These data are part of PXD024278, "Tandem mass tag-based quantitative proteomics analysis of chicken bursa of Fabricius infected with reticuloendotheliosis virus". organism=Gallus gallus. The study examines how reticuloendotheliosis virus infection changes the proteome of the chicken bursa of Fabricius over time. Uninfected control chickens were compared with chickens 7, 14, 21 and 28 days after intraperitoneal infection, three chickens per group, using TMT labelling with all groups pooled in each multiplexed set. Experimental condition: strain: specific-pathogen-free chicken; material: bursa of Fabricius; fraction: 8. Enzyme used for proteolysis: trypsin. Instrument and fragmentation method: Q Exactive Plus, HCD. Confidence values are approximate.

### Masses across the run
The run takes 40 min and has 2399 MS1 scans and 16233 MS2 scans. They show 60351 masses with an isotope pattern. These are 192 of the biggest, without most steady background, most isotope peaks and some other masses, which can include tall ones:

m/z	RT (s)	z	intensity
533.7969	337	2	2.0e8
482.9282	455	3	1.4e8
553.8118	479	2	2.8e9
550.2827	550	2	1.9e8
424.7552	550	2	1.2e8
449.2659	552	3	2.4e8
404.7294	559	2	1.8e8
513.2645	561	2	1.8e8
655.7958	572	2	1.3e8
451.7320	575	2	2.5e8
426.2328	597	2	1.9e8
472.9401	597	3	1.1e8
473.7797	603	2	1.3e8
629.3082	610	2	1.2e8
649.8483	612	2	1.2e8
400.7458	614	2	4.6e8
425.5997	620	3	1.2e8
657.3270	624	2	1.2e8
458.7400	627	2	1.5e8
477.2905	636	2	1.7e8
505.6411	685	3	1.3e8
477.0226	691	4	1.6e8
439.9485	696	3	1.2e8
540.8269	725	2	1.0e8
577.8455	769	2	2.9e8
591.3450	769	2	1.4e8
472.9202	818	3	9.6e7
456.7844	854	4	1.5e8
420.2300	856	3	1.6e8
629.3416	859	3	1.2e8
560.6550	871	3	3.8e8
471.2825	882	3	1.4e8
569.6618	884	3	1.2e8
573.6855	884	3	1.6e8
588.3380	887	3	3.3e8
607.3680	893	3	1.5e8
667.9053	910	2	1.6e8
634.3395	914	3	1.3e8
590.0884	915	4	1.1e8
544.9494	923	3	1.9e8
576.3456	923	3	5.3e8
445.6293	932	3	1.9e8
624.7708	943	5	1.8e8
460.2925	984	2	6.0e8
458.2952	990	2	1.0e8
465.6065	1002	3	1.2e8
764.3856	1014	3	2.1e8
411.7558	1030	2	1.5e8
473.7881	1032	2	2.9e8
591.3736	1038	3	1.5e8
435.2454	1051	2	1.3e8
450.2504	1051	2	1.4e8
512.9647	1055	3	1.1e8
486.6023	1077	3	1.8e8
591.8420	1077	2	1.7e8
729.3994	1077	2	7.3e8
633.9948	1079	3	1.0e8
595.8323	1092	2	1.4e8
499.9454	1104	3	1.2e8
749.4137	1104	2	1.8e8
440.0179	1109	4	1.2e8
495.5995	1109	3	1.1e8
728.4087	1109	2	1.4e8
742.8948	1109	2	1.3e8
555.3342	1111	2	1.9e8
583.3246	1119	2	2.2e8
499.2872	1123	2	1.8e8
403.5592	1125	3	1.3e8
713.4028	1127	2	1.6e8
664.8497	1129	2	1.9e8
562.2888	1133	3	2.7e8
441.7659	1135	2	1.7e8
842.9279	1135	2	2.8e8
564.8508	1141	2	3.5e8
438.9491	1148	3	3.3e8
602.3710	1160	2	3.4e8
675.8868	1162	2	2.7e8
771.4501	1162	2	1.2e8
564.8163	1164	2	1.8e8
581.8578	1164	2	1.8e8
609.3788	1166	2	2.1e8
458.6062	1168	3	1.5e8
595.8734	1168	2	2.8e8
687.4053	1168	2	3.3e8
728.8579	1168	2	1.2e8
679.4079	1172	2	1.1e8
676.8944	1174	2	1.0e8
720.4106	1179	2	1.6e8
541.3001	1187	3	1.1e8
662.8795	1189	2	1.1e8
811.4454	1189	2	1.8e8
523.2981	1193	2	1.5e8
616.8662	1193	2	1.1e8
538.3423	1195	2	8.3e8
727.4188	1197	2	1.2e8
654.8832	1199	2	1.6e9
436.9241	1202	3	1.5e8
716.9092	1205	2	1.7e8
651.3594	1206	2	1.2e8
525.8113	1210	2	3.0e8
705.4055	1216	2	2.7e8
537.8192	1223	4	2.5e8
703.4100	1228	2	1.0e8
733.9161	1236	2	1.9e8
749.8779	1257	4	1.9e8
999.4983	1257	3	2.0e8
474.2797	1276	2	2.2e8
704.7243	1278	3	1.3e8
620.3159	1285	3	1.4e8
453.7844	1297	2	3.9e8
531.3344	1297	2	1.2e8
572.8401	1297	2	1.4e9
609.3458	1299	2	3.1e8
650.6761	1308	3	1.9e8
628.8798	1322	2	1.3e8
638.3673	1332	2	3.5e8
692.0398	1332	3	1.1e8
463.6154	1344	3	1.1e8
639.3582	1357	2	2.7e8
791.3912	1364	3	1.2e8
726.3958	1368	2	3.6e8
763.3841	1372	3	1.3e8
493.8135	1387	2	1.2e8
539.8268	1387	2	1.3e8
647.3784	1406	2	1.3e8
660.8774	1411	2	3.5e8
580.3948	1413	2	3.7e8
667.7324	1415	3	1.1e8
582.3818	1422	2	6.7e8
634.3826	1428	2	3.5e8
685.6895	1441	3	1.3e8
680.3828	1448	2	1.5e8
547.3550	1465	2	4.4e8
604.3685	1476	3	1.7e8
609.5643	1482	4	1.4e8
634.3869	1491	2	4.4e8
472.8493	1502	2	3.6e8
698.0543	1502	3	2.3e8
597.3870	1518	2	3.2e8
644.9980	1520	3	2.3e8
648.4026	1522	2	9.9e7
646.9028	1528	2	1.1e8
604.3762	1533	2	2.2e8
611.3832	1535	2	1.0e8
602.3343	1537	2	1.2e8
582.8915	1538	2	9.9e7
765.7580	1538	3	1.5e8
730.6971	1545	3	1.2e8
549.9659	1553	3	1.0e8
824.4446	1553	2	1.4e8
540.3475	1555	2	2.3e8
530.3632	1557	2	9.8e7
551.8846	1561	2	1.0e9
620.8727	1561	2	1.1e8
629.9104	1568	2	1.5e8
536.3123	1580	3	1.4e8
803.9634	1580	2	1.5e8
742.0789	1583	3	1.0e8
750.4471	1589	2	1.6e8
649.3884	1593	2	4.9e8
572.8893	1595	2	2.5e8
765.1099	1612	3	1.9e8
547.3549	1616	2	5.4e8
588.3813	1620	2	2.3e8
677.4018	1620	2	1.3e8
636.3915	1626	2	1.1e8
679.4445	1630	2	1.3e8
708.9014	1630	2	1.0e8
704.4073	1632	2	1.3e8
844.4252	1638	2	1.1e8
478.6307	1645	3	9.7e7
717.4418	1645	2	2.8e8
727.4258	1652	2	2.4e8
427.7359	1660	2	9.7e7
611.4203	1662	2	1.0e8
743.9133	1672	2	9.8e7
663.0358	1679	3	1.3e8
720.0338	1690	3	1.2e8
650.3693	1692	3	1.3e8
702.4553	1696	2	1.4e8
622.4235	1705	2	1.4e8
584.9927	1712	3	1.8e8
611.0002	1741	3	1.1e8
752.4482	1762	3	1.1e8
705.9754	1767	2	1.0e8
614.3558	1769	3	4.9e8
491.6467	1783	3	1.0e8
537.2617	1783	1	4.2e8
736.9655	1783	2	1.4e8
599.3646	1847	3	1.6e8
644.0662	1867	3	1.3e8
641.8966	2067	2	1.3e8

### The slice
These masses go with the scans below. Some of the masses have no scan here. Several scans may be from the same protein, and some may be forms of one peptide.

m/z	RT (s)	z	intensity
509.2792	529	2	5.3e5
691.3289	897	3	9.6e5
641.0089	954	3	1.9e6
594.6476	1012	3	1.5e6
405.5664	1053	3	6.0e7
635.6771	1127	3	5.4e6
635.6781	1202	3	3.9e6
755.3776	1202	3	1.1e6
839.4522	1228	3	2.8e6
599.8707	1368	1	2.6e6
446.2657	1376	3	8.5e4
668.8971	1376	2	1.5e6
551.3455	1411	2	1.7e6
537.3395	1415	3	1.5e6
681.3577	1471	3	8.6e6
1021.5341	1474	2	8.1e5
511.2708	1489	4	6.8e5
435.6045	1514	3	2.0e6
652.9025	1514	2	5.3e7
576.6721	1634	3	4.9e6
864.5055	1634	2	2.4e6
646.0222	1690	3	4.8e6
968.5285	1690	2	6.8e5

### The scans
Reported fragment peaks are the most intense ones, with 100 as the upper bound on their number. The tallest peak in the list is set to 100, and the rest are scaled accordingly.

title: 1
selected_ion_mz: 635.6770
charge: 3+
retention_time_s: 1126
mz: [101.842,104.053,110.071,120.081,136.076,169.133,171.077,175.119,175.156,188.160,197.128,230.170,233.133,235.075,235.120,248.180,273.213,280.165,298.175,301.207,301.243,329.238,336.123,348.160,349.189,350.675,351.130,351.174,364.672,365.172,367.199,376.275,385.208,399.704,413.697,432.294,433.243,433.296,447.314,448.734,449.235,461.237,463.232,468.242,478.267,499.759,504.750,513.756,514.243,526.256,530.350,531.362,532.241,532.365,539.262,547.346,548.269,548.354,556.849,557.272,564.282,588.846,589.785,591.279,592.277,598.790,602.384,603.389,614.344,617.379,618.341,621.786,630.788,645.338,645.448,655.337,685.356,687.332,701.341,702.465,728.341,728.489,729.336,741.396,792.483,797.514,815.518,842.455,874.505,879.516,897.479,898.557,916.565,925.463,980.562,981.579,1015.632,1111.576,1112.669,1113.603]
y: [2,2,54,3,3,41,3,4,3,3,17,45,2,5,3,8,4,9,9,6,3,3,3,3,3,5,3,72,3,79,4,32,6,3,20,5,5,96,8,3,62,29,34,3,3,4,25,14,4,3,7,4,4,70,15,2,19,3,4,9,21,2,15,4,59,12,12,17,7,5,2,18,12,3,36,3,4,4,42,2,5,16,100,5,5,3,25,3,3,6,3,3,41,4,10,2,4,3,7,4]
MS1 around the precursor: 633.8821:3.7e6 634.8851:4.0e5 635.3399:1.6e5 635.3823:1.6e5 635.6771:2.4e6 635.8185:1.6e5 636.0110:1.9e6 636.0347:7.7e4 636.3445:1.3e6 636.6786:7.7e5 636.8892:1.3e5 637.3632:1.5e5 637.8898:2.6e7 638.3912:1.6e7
Fragment annotation: {"y1 +K(+229.16)": 376.275, "y2 +G": 433.296, "y3 +V": 532.365, "y4 +L": 645.448, "y5 +M(+15.99)": 792.483, "y6 +S": 879.516, "y7 +T": 980.562, "y9(2+) +PV": 588.846, "b1 +(+229.16)-A": 301.207, "b2 +C(+57.02)": 461.237, "b3 +M": 592.277, "b4 +H": 729.336, "b4(2+)": 365.172, "b5(2+) +P": 413.697, "b6 +V": 925.463, "b6(2+)": 463.232, "b7(2+) +T": 513.756, "b8(2+) +S": 557.272, "b9(2+) +M(+15.99)": 630.788, "b10(2+) +L": 687.332, "y5-CH4SO": 728.489, "y6-CH4SO": 815.518, "y7-CH4SO": 916.565, "y8-CH4SO": 1015.632, "y9-CH4SO(2+)": 556.849, "b7-H2O(2+)": 504.750, "b8-H2O(2+)": 548.269, "b9-H2O(2+)": 621.786, "a1": 273.213, "a2": 433.243, "a3": 564.282, "a4": 701.341, "parent-CH4SO(3+)": 614.344, "int. PV-CO": 169.133, "int. PV": 197.128, "int. SM(+15.99)": 235.075, "int. HP": 235.120, "int. PVT-H2O": 280.165, "int. PVT": 298.175, "int. TSM(+15.99)": 336.123, "int. SM(+15.99)L": 348.160, "int. PVTS": 385.208, "int. PVTSM(+15.99)": 532.241, "Imm-M": 104.053, "Imm-H": 110.071, "intact tag": 230.170}
Top hit: (+229.16)-AC(+57.02)MHPVTSM(+15.99)LVGK(+229.16) (near certain, 99%)
Source protein: Leukotriene A(4) hydrolase (RCJMB04_17k12, Q5ZJJ6)

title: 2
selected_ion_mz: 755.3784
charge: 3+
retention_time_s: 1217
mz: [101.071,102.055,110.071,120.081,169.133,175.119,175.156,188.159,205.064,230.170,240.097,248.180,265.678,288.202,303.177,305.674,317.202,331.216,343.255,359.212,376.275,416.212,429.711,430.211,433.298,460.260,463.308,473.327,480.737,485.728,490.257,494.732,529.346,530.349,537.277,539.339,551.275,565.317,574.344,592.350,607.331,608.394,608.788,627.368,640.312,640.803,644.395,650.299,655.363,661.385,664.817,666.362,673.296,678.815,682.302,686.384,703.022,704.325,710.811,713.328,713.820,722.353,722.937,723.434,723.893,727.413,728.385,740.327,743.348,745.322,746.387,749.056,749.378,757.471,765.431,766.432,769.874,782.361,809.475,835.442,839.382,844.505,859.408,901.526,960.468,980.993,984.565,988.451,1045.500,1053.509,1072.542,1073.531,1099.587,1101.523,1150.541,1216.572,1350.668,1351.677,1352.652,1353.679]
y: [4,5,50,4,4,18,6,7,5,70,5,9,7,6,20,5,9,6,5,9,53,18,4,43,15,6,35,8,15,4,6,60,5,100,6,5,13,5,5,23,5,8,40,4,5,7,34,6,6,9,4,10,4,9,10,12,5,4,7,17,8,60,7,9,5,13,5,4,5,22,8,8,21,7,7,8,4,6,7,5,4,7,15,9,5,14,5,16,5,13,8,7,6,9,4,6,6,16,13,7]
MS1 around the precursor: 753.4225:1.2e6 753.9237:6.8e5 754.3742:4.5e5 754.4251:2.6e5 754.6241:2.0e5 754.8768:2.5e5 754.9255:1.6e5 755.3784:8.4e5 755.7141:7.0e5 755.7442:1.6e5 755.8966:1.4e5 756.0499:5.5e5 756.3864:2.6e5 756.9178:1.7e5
Fragment annotation: {"y1 +K(+229.16)": 376.275, "y2 +G": 433.298, "y3 +P": 530.349, "y3(2+)": 265.678, "y4 +N": 644.395, "y5 +L": 757.471, "y6 +S": 844.505, "y7 +G": 901.526, "b1 +(+229.16)-T": 331.216, "b2 +E": 460.260, "b3 +F": 607.331, "b4 +D": 722.353, "b5 +H": 859.408, "b5(2+)": 430.211, "b6 +E": 988.451, "b6(2+)": 494.732, "b7 +I": 1101.523, "b7(2+)": 551.275, "b8 +D": 1216.572, "b8(2+)": 608.788, "b9(2+) +M(+15.99)": 682.302, "b10(2+) +G": 710.811, "y4-NH3": 627.368, "y8-CH4SO": 984.565, "y9-CH4SO": 1099.587, "b6-H2O(2+)": 485.728, "b9-H2O(2+)": 673.296, "b11-H2O(2+)": 745.322, "parent-H2O(3+)": 749.378, "int. M(+15.99)G": 205.064, "Imm-E": 102.055, "Imm-H": 110.071, "Imm-F": 120.081, "intact tag": 230.170}
Top hit: (+229.16)-TEFDHEIDM(+15.99)GSLNPGK(+229.16) (near certain, 99%)
Source protein: Hexokinase-2 (HK2, A0A8V0ZAR2)

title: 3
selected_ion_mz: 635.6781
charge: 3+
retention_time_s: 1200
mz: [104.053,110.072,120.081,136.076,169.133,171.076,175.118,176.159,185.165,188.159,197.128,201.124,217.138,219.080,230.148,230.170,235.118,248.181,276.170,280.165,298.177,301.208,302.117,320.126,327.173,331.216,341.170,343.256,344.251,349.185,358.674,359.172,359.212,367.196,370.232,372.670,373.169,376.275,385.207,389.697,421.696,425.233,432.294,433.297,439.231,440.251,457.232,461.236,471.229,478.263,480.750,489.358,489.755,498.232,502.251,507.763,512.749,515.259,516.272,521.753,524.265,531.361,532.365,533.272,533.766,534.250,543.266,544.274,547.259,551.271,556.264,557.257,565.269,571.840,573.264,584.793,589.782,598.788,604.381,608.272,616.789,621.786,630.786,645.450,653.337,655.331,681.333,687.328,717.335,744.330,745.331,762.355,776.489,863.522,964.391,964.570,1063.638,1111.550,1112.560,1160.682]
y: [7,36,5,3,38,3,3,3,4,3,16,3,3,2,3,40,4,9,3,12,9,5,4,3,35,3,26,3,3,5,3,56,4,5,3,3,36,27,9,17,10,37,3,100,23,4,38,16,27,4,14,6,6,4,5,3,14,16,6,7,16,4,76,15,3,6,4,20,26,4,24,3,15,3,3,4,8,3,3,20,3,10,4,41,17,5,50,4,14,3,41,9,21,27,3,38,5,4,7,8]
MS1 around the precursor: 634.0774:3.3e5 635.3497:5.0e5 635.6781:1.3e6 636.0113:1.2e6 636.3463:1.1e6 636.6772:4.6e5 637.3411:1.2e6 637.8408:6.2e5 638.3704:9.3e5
The same precursor as scan 1. A modification may sit on another residue here, which would move the fragments between the two sites. Recurring here: that scan's b1, b2, b9(2+), b10(2+), y1, y2, y3 and y4.
Fragment annotation: {"y1 +K(+229.16)": 376.275, "y2 +G": 433.297, "y3 +V": 532.365, "y4 +L": 645.450, "y5 +M": 776.489, "y6 +S": 863.522, "y7 +T": 964.570, "y8 +V": 1063.638, "y9 +P": 1160.682, "b1 +(+229.16)-A": 301.208, "b2 +C(+57.02)": 461.236, "b3 +M(+15.99)": 608.272, "b4 +H": 745.331, "b4(2+)": 373.169, "b5(2+) +P": 421.696, "b6(2+) +V": 471.229, "b7(2+) +T": 521.753, "b8(2+) +S": 565.269, "b9(2+) +M": 630.786, "b10(2+) +L": 687.328, "y9-H2O(2+)": 571.840, "b3-CH4SO": 544.274, "b4-CH4SO": 681.333, "b7-H2O(2+)": 512.749, "b8-H2O(2+)": 556.264, "b9-H2O(2+)": 621.786, "a4": 717.335, "int. PV-CO": 169.133, "int. PV": 197.128, "int. VT": 201.124, "int. SM": 219.080, "int. HP": 235.118, "int. PVT-H2O": 280.165, "int. PVT": 298.177, "int. TSM-H2O": 302.117, "int. TSM": 320.126, "int. PVTS": 385.207, "Imm-M": 104.053, "Imm-H": 110.072, "intact tag": 230.170}
Top hit: (+229.16)-AC(+57.02)M(+15.99)HPVTSMLVGK(+229.16) (near certain, 99%)
Source protein: Leukotriene A(4) hydrolase (RCJMB04_17k12, Q5ZJJ6)

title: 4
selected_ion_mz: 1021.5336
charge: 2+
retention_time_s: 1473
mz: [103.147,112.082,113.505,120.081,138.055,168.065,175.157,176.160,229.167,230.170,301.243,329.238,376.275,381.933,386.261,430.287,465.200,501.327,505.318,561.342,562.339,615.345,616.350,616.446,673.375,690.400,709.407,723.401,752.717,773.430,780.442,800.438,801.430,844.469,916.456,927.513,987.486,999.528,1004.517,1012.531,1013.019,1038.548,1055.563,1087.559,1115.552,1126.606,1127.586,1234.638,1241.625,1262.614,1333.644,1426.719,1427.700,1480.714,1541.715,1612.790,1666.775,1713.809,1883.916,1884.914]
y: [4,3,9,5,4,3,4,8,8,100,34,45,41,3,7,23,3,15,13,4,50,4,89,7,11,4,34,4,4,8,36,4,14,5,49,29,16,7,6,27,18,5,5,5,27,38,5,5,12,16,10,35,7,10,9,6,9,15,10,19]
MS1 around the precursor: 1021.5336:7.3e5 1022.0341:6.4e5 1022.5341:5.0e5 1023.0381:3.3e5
Fragment annotation: {"y1 +K(+229.16)": 376.275, "y2 +E": 505.318, "y3 +G": 562.339, "y4 +F": 709.407, "y5 +A": 780.442, "y6 +F": 927.513, "y7 +Q": 1055.563, "y8 +A": 1126.606, "y9 +D": 1241.625, "y11 +GQ": 1426.719, "y12 +N(+0.98)": 1541.715, "y13 +A": 1612.790, "y14 +T": 1713.809, "b1 +(+229.16)-V": 329.238, "b2 +T": 430.287, "b3 +A": 501.327, "b4 +N(+0.98)": 616.350, "b5 +G": 673.375, "b6 +Q": 801.430, "b7 +D": 916.456, "b8 +A": 987.486, "b9 +Q": 1115.552, "b10 +F": 1262.614, "b11 +A": 1333.644, "b12 +F": 1480.714, "b14 +GE": 1666.775, "y7-NH3": 1038.548, "a1": 301.243, "a6": 773.430, "a9": 1087.559, "parent-H2O(2+)": 1012.531, "parent-NH3(2+)": 1013.019, "Imm-F": 120.081, "intact tag": 230.170}
Top hit: (+229.16)-VTAN(+0.98)GQDAQFAFGEK(+229.16) (near certain, 99%)
Source protein: Leukotriene A(4) hydrolase (RCJMB04_17k12, Q5ZJJ6)

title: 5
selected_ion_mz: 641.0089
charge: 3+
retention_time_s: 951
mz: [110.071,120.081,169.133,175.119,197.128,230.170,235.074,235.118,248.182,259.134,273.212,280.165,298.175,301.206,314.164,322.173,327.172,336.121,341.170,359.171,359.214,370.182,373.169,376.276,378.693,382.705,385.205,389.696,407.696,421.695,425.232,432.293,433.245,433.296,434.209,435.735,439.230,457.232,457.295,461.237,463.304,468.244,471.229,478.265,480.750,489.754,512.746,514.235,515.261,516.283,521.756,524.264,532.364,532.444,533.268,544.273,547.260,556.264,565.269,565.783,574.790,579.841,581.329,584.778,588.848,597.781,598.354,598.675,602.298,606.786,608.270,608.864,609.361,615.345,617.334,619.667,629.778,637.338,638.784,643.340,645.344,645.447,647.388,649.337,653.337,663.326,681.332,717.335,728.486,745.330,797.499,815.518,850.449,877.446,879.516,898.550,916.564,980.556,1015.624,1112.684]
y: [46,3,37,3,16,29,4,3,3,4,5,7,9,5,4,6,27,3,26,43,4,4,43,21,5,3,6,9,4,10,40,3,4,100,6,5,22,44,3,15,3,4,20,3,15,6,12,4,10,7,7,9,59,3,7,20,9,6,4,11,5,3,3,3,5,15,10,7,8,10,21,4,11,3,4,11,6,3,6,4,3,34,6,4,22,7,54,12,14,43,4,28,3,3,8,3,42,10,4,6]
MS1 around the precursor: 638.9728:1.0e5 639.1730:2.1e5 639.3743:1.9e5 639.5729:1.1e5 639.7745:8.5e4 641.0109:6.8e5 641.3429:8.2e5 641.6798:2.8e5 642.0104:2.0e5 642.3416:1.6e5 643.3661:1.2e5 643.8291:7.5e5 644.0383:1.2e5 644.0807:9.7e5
Relative to scan 3, this peptide measures about 15.99 Da heavier. Shared peaks include scan 3's b5(2+), b6(2+), b7(2+), b8(2+), y1, y2, y3 and y4. Moved by the same mass, divided by the ion's charge: that scan's b9(2+) to 638.784, y6 to 879.516, y7 to 980.556.
Fragment annotation: {"y1 +K(+229.16)": 376.276, "y2 +G": 433.296, "y3 +V": 532.364, "y4 +L": 645.447, "y6 +SM(+15.99)": 879.516, "y7 +T": 980.556, "y9(2+) +PV": 588.848, "b1 +(+229.16)-A": 301.206, "b2 +C(+57.02)": 461.237, "b3 +M(+15.99)": 608.270, "b4 +H": 745.330, "b4(2+)": 373.169, "b5(2+) +P": 421.695, "b6(2+) +V": 471.229, "b7(2+) +T": 521.756, "b8(2+) +S": 565.269, "b9(2+) +M(+15.99)": 638.784, "y5-CH4SO": 728.486, "y6-CH4SO": 815.518, "y7-CH4SO": 916.564, "y9-CH4SO": 1112.684, "y9-H2O(2+)": 579.841, "b3-CH4SO": 544.273, "b4-CH4SO": 681.332, "b7-H2O(2+)": 512.746, "b8-H2O(2+)": 556.264, "b9-H2O(2+)": 629.778, "a1": 273.212, "a2": 433.245, "a4": 717.335, "int. PVT-H2O": 280.165, "int. PVT": 298.175, "int. TSM(+15.99)": 336.121, "int. PVTS": 385.205, "Imm-H": 110.071, "intact tag": 230.170}
Top hit: (+229.16)-AC(+57.02)M(+15.99)HPVTSM(+15.99)LVGK(+229.16) (near certain, 99%)
Source protein: Leukotriene A(4) hydrolase (RCJMB04_17k12, Q5ZJJ6)

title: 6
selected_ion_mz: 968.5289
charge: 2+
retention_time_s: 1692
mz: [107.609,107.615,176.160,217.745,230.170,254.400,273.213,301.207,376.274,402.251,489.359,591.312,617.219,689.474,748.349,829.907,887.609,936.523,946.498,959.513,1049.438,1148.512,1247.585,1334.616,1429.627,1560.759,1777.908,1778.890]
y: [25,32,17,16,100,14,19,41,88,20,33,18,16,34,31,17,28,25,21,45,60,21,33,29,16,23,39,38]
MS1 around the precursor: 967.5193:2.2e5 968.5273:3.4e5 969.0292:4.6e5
Fragment annotation: {"y1 +K(+229.16)": 376.274, "y2 +L": 489.359, "y4 +SL": 689.474, "y6 +VV": 887.609, "b1 +(+229.16)-A": 301.207, "b2 +T": 402.251, "b5 +GC(+57.02)E": 748.349, "b8 +GED": 1049.438, "b9 +V": 1148.512, "b10 +V": 1247.585, "b11 +S": 1334.616, "b13 +LL": 1560.759, "a1": 273.213, "parent-H2O(2+)": 959.513, "intact tag": 230.170}
Top hit: (+229.16)-ATGC(+57.02)EGEDVVSLLK(+229.16) (near certain, 99%)
Source protein: Hexokinase-2 (HK2, A0A8V0ZAR2)

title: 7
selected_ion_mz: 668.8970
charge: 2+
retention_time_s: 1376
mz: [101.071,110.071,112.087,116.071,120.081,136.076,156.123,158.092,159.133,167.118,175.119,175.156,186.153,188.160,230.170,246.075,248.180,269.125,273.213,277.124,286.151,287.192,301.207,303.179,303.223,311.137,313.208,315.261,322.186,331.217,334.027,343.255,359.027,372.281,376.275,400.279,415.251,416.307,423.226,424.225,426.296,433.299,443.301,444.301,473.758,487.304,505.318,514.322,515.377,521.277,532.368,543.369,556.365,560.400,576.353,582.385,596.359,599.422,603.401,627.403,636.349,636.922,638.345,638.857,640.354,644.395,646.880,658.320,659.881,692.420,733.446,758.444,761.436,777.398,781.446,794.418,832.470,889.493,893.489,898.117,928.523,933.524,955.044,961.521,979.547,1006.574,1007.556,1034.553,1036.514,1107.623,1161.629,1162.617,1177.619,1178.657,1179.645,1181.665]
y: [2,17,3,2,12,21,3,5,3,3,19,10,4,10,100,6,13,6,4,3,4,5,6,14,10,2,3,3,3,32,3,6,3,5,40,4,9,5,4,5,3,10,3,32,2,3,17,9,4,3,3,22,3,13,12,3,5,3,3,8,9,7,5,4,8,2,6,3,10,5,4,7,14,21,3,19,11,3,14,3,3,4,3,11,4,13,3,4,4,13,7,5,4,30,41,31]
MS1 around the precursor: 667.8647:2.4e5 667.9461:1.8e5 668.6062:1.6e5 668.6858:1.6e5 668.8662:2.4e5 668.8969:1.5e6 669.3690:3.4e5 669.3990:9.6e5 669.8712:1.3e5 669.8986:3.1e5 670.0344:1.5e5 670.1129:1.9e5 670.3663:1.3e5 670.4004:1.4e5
Fragment annotation: {"y1 +K(+229.16)": 376.275, "y2 +E": 505.318, "y3 +A": 576.353, "y4 +W(+31.99)": 794.418, "y5 +V": 893.489, "y6 +L": 1006.574, "b1 +(+229.16)-T": 331.217, "b2 +L": 444.301, "b3 +V": 543.369, "b4 +W(+31.99)": 761.436, "b5 +A": 832.470, "b6 +E": 961.521, "y2-H2O": 487.304, "y4-NH3": 777.398, "a1": 303.223, "a2": 416.307, "a3": 515.377, "a4": 733.446, "a6": 933.524, "intact tag": 230.170}
Top hit: (+229.16)-TLVW(+31.99)AEK(+229.16) (very likely, 90%)
Source protein: Leukotriene A(4) hydrolase (RCJMB04_17k12, Q5ZJJ6)

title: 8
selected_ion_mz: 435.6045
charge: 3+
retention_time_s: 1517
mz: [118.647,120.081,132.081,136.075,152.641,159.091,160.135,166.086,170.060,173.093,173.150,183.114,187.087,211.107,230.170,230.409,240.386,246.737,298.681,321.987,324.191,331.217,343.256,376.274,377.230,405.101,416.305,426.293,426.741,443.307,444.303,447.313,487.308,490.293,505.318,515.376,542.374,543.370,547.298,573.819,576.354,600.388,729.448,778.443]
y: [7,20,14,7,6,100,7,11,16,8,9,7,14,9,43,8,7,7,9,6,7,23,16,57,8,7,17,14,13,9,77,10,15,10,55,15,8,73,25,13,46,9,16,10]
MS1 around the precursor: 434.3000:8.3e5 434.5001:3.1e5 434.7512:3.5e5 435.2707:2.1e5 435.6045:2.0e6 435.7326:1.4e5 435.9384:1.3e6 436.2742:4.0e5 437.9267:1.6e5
Compared with scan 7, this peptide measures about 31.99 Da lighter. Recurring here: scan 7's b1, b2, b3, y1, y2 and y3. Shifted by that mass: that scan's b4 to 729.448.
Fragment annotation: {"y1 +K(+229.16)": 376.274, "y2 +E": 505.318, "y3 +A": 576.354, "b1 +(+229.16)-T": 331.217, "b2 +L": 444.303, "b3 +V": 543.370, "b4 +W": 729.448, "y2-H2O": 487.308, "b2-H2O": 426.293, "a2": 416.305, "a3": 515.376, "Imm-W": 159.091, "intact tag": 230.170}
Top hit: (+229.16)-TLVWAEK(+229.16) (near certain, 99%)
Source protein: Leukotriene A(4) hydrolase (RCJMB04_17k12, Q5ZJJ6)

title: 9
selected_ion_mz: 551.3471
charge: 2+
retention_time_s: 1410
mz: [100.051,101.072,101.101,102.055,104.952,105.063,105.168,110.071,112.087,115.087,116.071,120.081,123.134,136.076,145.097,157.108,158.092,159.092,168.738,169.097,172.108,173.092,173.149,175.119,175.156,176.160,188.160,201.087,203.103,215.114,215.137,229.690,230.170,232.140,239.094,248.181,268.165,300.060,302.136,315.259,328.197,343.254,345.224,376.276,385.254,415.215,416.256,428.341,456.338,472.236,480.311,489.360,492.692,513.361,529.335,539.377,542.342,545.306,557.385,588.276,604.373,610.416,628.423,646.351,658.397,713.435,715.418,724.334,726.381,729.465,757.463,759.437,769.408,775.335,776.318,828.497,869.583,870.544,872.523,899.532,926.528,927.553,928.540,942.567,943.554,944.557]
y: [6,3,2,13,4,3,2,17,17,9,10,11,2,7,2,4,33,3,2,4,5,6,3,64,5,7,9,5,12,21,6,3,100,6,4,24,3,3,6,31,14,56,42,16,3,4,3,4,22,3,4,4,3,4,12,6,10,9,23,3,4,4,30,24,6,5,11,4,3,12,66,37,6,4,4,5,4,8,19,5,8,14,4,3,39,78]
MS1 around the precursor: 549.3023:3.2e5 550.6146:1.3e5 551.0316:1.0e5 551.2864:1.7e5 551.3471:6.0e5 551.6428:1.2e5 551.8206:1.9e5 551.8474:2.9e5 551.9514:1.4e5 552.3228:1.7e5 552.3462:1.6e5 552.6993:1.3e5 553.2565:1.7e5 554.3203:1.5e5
Fragment annotation: {"y1 +R": 175.119, "y2 +G": 232.140, "y3 +L": 345.224, "y5 +AE": 545.306, "y6 +T": 646.351, "y7 +I": 759.437, "b1 +(+229.16)-L": 343.254, "b2 +I": 456.338, "b3 +T": 557.385, "b4 +A": 628.423, "b5 +E": 757.463, "b6 +L": 870.544, "y1-H2O": 157.108, "y1-NH3": 158.092, "y2-NH3": 215.114, "y3-NH3": 328.197, "b3-H2O": 539.377, "b4-H2O": 610.416, "a1": 315.259, "a2": 428.341, "parent-H2O(2+)": 542.342, "int. TA-CO": 145.097, "int. TA": 173.092, "int. AE": 201.087, "int. IT": 215.137, "int. TAE": 302.136, "int. ITAE": 415.215, "Imm-E": 102.055, "Imm-R-NH3": 112.087, "intact tag": 230.170}
Top hit: (+229.16)-LITAELGR (very likely, 90%)
Source protein: Nuclear protein, coactivator of histone transcription (NPAT, A0A8V0XE31)

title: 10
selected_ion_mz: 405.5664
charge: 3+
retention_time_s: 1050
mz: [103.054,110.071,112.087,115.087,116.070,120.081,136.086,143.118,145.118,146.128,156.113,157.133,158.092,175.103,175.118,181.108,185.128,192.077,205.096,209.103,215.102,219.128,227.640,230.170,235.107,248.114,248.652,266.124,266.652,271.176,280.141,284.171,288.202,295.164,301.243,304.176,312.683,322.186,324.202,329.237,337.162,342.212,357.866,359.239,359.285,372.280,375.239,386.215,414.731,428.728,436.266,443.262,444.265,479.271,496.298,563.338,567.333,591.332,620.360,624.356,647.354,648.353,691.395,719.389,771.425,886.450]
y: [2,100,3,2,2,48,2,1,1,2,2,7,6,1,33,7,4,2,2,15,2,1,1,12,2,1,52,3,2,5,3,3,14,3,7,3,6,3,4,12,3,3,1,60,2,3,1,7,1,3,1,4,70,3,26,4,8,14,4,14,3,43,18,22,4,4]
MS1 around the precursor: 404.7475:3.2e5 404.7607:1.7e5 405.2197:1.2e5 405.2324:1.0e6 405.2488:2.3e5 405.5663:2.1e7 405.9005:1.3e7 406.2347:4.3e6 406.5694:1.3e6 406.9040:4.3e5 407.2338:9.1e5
Fragment annotation: {"y1 +R": 175.118, "y2 +L": 288.202, "y3 +A": 359.239, "y4 +H": 496.298, "y4(2+)": 248.652, "y5 +A": 567.333, "y5(2+)": 284.171, "y6 +G": 624.356, "y6(2+)": 312.683, "y7 +F": 771.425, "y7(2+)": 386.215, "y8 +D": 886.450, "b1 +(+229.16)-V": 329.237, "b2 +D": 444.265, "b3 +F": 591.332, "b4 +G": 648.353, "b5 +A": 719.389, "b6(2+) +H": 428.728, "y1-NH3": 158.092, "y2-NH3": 271.176, "y3-NH3": 342.212, "y4-NH3": 479.271, "a1": 301.243, "a3": 563.338, "a4": 620.360, "a5": 691.395, "int. AL-CO": 157.133, "int. AH-CO": 181.108, "int. AL": 185.128, "int. FG": 205.096, "int. AH": 209.103, "int. GAH": 266.124, "int. AHA": 280.141, "int. HAL": 322.186, "int. GAHA": 337.162, "Imm-H": 110.071, "Imm-R-NH3": 112.087, "Imm-F": 120.081, "intact tag": 230.170}
Top hit: (+229.16)-VDFGAHALR (near certain, 99%)
Source protein: Leukotriene A(4) hydrolase (RCJMB04_17k12, Q5ZJJ6)

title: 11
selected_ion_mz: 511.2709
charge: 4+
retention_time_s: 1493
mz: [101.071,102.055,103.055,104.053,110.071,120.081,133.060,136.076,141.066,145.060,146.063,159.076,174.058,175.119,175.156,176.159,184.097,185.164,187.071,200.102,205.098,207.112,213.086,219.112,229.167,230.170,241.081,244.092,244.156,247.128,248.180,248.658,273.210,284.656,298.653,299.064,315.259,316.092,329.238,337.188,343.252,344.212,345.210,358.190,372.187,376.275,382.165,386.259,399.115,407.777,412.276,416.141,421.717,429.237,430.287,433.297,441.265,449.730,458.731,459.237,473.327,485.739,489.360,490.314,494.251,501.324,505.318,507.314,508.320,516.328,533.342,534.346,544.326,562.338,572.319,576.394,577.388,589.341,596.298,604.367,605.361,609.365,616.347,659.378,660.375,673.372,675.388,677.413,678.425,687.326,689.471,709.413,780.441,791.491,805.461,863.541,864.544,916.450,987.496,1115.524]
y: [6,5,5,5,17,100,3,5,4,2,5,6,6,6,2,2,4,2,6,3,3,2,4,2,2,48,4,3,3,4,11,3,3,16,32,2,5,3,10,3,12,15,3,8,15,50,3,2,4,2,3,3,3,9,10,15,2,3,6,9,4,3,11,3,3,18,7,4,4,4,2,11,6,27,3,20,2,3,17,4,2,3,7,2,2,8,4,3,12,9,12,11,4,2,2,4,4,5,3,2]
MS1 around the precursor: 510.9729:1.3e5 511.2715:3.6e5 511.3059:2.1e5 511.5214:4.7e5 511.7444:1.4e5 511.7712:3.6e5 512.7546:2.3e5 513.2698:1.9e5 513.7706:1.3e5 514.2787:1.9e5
The same neutral mass as scan 4, in a different charge state and at about the same time. Recurring here: scan 4's b5, b7, b8, y1, y2, y3, y4 and y5.
Fragment annotation: {"y1 +K(+229.16)": 376.275, "y2 +E": 505.318, "y3 +G": 562.338, "y4 +F": 709.413, "y5 +A": 780.441, "b1 +(+229.16)-V": 329.238, "b2 +T": 430.287, "b3 +A": 501.324, "b4 +N(+0.98)": 616.347, "b5 +G": 673.372, "b7 +QD": 916.450, "b8 +A": 987.496, "y2-H2O(2+)": 244.156, "y3-H2O": 544.326, "b2-H2O": 412.276, "a3": 473.327, "int. AN(+0.98)G": 244.092, "int. N(+0.98)GQD": 416.141, "Imm-Q": 101.071, "Imm-E": 102.055, "Imm-F": 120.081, "intact tag": 230.170}
Top hit: (+229.16)-VTAN(+0.98)GQDAQFAFGEK(+229.16) (near certain, 99%)
Source protein: Leukotriene A(4) hydrolase (RCJMB04_17k12, Q5ZJJ6)

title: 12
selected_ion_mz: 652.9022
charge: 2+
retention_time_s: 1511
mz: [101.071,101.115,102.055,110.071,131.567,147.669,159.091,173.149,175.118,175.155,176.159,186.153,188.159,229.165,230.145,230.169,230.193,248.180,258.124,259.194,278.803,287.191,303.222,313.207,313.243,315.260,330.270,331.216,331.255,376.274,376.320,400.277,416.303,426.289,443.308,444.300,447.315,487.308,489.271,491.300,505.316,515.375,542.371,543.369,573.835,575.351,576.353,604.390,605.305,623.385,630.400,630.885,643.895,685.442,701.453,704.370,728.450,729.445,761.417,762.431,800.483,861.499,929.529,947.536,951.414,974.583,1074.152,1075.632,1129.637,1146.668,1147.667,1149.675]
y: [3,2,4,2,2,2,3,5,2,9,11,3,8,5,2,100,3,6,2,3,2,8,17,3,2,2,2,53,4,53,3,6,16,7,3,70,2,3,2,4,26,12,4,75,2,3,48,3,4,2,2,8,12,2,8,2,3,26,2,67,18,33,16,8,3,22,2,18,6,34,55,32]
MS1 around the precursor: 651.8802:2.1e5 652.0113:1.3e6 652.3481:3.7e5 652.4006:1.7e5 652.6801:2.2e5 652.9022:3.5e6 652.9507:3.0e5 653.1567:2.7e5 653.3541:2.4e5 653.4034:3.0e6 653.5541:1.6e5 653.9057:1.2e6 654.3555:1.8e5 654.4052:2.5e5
Same neutral mass as scan 8, at another charge and at about the same time. The peaks in common include scan 8's b1, b2, b3, b4, y1, y2 and y3.
Fragment annotation: {"y1 +K(+229.16)": 376.274, "y2 +E": 505.316, "y3 +A": 576.353, "y4 +W": 762.431, "y5 +V": 861.499, "y6 +L": 974.583, "b1 +(+229.16)-T": 331.216, "b2 +L": 444.300, "b3 +V": 543.369, "b4 +W": 729.445, "b5 +A": 800.483, "b6 +E": 929.529, "y2-H2O": 487.308, "b2-H2O": 426.289, "a1": 303.222, "a2": 416.303, "a3": 515.375, "a4": 701.453, "parent-H2O(2+)": 643.895, "int. WA": 258.124, "Imm-E": 102.055, "Imm-W": 159.091, "intact tag": 230.169}
Top hit: (+229.16)-TLVWAEK(+229.16) (near certain, 99%)
Source protein: Leukotriene A(4) hydrolase (RCJMB04_17k12, Q5ZJJ6)

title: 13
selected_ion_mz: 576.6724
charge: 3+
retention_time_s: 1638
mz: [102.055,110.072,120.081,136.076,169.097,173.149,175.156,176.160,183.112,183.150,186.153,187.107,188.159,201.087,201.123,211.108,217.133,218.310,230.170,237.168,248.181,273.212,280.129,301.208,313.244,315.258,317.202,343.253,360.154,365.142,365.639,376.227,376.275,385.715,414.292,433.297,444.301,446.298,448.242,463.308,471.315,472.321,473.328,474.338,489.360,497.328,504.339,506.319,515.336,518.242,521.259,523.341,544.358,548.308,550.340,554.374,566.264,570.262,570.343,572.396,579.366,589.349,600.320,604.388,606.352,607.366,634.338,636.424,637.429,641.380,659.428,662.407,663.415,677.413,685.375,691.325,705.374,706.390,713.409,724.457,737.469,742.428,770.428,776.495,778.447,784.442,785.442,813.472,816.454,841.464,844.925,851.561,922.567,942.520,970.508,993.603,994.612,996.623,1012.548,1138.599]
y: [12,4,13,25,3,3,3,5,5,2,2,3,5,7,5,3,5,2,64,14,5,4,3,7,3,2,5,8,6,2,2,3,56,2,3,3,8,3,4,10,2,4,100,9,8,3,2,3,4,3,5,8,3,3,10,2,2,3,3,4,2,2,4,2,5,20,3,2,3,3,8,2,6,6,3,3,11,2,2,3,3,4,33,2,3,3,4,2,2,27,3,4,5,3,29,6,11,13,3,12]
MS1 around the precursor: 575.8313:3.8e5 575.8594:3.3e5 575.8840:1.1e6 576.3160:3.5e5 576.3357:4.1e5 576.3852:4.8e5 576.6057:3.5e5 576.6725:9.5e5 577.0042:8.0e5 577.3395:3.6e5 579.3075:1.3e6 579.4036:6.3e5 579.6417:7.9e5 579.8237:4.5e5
Fragment annotation: {"y1 +K(+229.16)": 376.275, "y2 +P": 473.328, "y2(2+)": 237.168, "y3 +V": 572.396, "y4 +S": 659.428, "b1 +(+229.16)-L": 343.253, "b2 +T": 444.301, "b3 +Y": 607.366, "b4 +Y": 770.428, "b5 +A": 841.464, "b6 +E": 970.508, "y9-NH3(2+)": 634.338, "b3-H2O": 589.349, "b8-H2O": 1138.599, "a1": 315.258, "a3": 579.366, "a4": 742.428, "a5": 813.472, "int. VS-H2O": 169.097, "int. VS": 187.107, "int. AE": 201.087, "Imm-E": 102.055, "Imm-Y": 136.076, "intact tag": 230.170}
Top hit: (+229.16)-LTYYAEVSVPK(+229.16) (near certain, 99%)
Source protein: Leukotriene A(4) hydrolase (RCJMB04_17k12, Q5ZJJ6)

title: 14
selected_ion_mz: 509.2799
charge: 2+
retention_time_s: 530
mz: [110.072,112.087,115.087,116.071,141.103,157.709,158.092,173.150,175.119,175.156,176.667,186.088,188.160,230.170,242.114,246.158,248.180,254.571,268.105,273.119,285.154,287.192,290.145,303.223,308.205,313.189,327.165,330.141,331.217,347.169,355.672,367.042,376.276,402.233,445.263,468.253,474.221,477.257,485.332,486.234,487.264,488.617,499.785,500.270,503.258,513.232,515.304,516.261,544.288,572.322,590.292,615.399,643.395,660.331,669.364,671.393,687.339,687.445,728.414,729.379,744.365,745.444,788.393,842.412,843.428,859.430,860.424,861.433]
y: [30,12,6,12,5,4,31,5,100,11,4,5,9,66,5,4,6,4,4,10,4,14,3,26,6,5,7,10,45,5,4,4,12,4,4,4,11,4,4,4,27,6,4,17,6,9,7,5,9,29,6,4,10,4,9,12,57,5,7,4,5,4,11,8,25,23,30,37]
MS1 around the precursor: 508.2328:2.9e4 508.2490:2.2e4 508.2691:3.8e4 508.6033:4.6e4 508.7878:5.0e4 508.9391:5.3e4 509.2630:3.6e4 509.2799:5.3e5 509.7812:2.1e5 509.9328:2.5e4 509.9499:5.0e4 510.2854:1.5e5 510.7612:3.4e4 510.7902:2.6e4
Fragment annotation: {"y1 +R": 175.119, "y2 +D": 290.145, "y3 +G": 347.169, "y5 +GV": 503.258, "y6 +S": 590.292, "y7 +P": 687.339, "b1 +(+229.16)-T": 331.217, "b3 +PS": 515.304, "b4 +G": 572.322, "b5 +V": 671.393, "b6 +G": 728.414, "b7 +D": 843.428, "y1-NH3": 158.092, "y2-NH3": 273.119, "y3-NH3": 330.141, "y5-NH3": 486.234, "a1": 303.223, "a5": 643.395, "parent-H2O(2+)": 500.270, "int. PSG": 242.114, "int. PSGVGD": 513.232, "Imm-R-NH3": 112.087, "intact tag": 230.170}
Top hit: (+229.16)-TPSGVGDR (near certain, 99%)
Source protein: Nuclear protein, coactivator of histone transcription (NPAT, A0A8V0XE31)

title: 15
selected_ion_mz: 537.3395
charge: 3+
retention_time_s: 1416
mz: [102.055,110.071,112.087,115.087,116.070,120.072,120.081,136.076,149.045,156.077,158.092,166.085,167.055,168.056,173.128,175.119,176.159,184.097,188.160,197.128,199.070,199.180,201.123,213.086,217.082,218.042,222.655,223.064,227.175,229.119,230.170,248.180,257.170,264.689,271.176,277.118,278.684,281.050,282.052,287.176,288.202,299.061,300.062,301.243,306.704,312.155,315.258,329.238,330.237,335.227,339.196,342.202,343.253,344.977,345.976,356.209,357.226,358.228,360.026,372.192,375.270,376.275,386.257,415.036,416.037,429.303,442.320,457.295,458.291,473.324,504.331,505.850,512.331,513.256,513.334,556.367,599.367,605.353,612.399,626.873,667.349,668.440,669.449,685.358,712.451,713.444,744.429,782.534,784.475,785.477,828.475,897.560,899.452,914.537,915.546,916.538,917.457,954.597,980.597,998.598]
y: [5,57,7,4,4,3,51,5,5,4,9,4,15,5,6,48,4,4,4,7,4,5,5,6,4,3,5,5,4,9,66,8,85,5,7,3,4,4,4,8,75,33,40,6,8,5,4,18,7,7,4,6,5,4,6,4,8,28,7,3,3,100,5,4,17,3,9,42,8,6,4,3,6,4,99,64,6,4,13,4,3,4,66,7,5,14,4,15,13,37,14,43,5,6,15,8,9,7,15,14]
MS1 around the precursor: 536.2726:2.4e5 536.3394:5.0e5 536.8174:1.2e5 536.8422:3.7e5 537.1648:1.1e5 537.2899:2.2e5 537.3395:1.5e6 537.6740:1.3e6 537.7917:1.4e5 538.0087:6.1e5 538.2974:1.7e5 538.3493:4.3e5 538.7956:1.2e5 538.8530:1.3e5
Fragment annotation: {"y1 +K(+229.16)": 376.275, "y2 +H": 513.334, "y2(2+)": 257.170, "y3 +V": 612.399, "y3(2+)": 306.704, "y4 +T": 713.444, "y4(2+)": 357.226, "y5 +D": 828.475, "b1 +(+229.16)-Q": 358.228, "b2 +V": 457.295, "b3 +V": 556.367, "b4 +L": 669.449, "b5 +L": 782.534, "b6 +D": 897.560, "b7 +T": 998.598, "b7-H2O": 980.597, "a1": 330.237, "a2": 429.303, "int. TV-CO": 173.128, "int. DT-H2O": 199.070, "int. LL-CO": 199.180, "int. TV": 201.123, "int. DT": 217.082, "int. LL": 227.175, "int. LD": 229.119, "int. LLD": 342.202, "Imm-H": 110.071, "intact tag": 230.170}
Top hit: (+229.16)-QVVLLDTVHK(+229.16) (near certain, 99%)
Source protein: DNA-dependent protein kinase catalytic subunit (PRKDC, Q8QGX4)

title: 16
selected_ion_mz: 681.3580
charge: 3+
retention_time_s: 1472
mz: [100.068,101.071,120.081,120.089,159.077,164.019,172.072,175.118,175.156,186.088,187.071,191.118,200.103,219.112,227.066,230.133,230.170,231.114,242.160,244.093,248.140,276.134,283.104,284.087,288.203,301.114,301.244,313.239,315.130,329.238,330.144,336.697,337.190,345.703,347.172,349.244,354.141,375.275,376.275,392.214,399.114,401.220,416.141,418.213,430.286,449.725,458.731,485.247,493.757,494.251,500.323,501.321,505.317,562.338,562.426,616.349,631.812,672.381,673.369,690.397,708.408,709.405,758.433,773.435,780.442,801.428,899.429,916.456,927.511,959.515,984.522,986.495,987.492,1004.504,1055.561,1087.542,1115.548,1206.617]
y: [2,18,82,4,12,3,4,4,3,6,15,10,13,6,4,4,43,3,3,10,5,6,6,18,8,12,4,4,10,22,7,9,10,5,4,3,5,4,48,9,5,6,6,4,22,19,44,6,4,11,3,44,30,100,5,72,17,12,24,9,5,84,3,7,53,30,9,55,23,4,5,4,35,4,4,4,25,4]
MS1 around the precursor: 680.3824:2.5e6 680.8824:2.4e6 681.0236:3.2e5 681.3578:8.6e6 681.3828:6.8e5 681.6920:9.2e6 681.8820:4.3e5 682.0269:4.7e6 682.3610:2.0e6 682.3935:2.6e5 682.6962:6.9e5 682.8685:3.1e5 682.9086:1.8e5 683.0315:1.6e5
The same neutral mass as scan 4, in a different charge state and at about the same time. Recurring here: scan 4's b9, y1, y2, y3, y4, y5, y6 and y7.
Fragment annotation: {"y1 +K(+229.16)": 376.275, "y2 +E": 505.317, "y3 +G": 562.338, "y4 +F": 709.405, "y5 +A": 780.442, "y6 +F": 927.511, "y7 +Q": 1055.561, "b1 +(+229.16)-V": 329.238, "b2 +T": 430.286, "b3 +A": 501.321, "b4 +N(+0.98)": 616.349, "b5 +G": 673.369, "b6 +Q": 801.428, "b7 +D": 916.456, "b8 +A": 987.492, "b9 +Q": 1115.548, "b7-NH3": 899.429, "a1": 301.244, "a6": 773.435, "int. AN(+0.98)-CO": 159.077, "int. GQ": 186.088, "int. AN(+0.98)": 187.071, "int. FA-CO": 191.118, "int. AQ": 200.103, "int. FA": 219.112, "int. QD": 244.093, "int. QF-CO": 248.140, "int. QF": 276.134, "int. N(+0.98)GQ": 301.114, "int. QDA": 315.130, "int. AQF": 347.172, "int. N(+0.98)GQD": 416.141, "Imm-Q": 101.071, "Imm-F": 120.081, "intact tag": 230.170}
Top hit: (+229.16)-VTAN(+0.98)GQDAQFAFGEK(+229.16) (near certain, 99%)
Source protein: Leukotriene A(4) hydrolase (RCJMB04_17k12, Q5ZJJ6)

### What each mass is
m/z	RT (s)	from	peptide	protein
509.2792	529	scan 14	(+229.16)-TPSGVGDR	NPAT
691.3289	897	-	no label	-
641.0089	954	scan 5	(+229.16)-AC(+57.02)M(+15.99)HPVTSM(+15.99)LVGK(+229.16)	Leukotriene A(4) hydrolase (Q5ZJJ6)
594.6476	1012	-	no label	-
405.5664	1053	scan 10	(+229.16)-VDFGAHALR	Leukotriene A(4) hydrolase (Q5ZJJ6)
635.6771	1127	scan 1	(+229.16)-AC(+57.02)MHPVTSM(+15.99)LVGK(+229.16)	Leukotriene A(4) hydrolase (Q5ZJJ6)
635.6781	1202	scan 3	(+229.16)-AC(+57.02)M(+15.99)HPVTSMLVGK(+229.16)	Leukotriene A(4) hydrolase (Q5ZJJ6)
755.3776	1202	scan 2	(+229.16)-TEFDHEIDM(+15.99)GSLNPGK(+229.16)	HK2
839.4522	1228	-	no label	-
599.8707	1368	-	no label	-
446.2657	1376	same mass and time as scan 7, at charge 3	(+229.16)-TLVW(+31.99)AEK(+229.16)	Leukotriene A(4) hydrolase (Q5ZJJ6)
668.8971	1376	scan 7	(+229.16)-TLVW(+31.99)AEK(+229.16)	Leukotriene A(4) hydrolase (Q5ZJJ6)
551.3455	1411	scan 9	(+229.16)-LITAELGR	NPAT
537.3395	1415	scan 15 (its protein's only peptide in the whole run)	(+229.16)-QVVLLDTVHK(+229.16)	PRKDC (rests on one peptide)
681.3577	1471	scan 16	(+229.16)-VTAN(+0.98)GQDAQFAFGEK(+229.16)	Leukotriene A(4) hydrolase (Q5ZJJ6)
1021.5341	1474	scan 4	(+229.16)-VTAN(+0.98)GQDAQFAFGEK(+229.16)	Leukotriene A(4) hydrolase (Q5ZJJ6)
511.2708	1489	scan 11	(+229.16)-VTAN(+0.98)GQDAQFAFGEK(+229.16)	Leukotriene A(4) hydrolase (Q5ZJJ6)
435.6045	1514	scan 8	(+229.16)-TLVWAEK(+229.16)	Leukotriene A(4) hydrolase (Q5ZJJ6)
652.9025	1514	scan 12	(+229.16)-TLVWAEK(+229.16)	Leukotriene A(4) hydrolase (Q5ZJJ6)
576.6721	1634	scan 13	(+229.16)-LTYYAEVSVPK(+229.16)	Leukotriene A(4) hydrolase (Q5ZJJ6)
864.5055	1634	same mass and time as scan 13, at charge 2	(+229.16)-LTYYAEVSVPK(+229.16)	Leukotriene A(4) hydrolase (Q5ZJJ6)
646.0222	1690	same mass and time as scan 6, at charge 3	(+229.16)-ATGC(+57.02)EGEDVVSLLK(+229.16)	HK2
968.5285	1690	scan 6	(+229.16)-ATGC(+57.02)EGEDVVSLLK(+229.16)	HK2

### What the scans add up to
- Scans 1, 3, 4, 5, 7, 8, 10, 11, 12, 13 and 16: 5 peptides of Leukotriene A(4) hydrolase (RCJMB04_17k12, Q5ZJJ6). These scans cover residues 28-36, 65-79, 155-165, 219-225 and 594-606 of its 612 residues.
- Scans 2 and 6: 2 peptides of Hexokinase-2 (HK2, A0A8V0ZAR2). These scans cover residues 608-623 and 958-971 of its 1250 residues.
- Scans 9 and 14: 2 peptides of Nuclear protein, coactivator of histone transcription (NPAT, A0A8V0XE31). These scans cover residues 1062-1069 and 1309-1316 of its 1465 residues.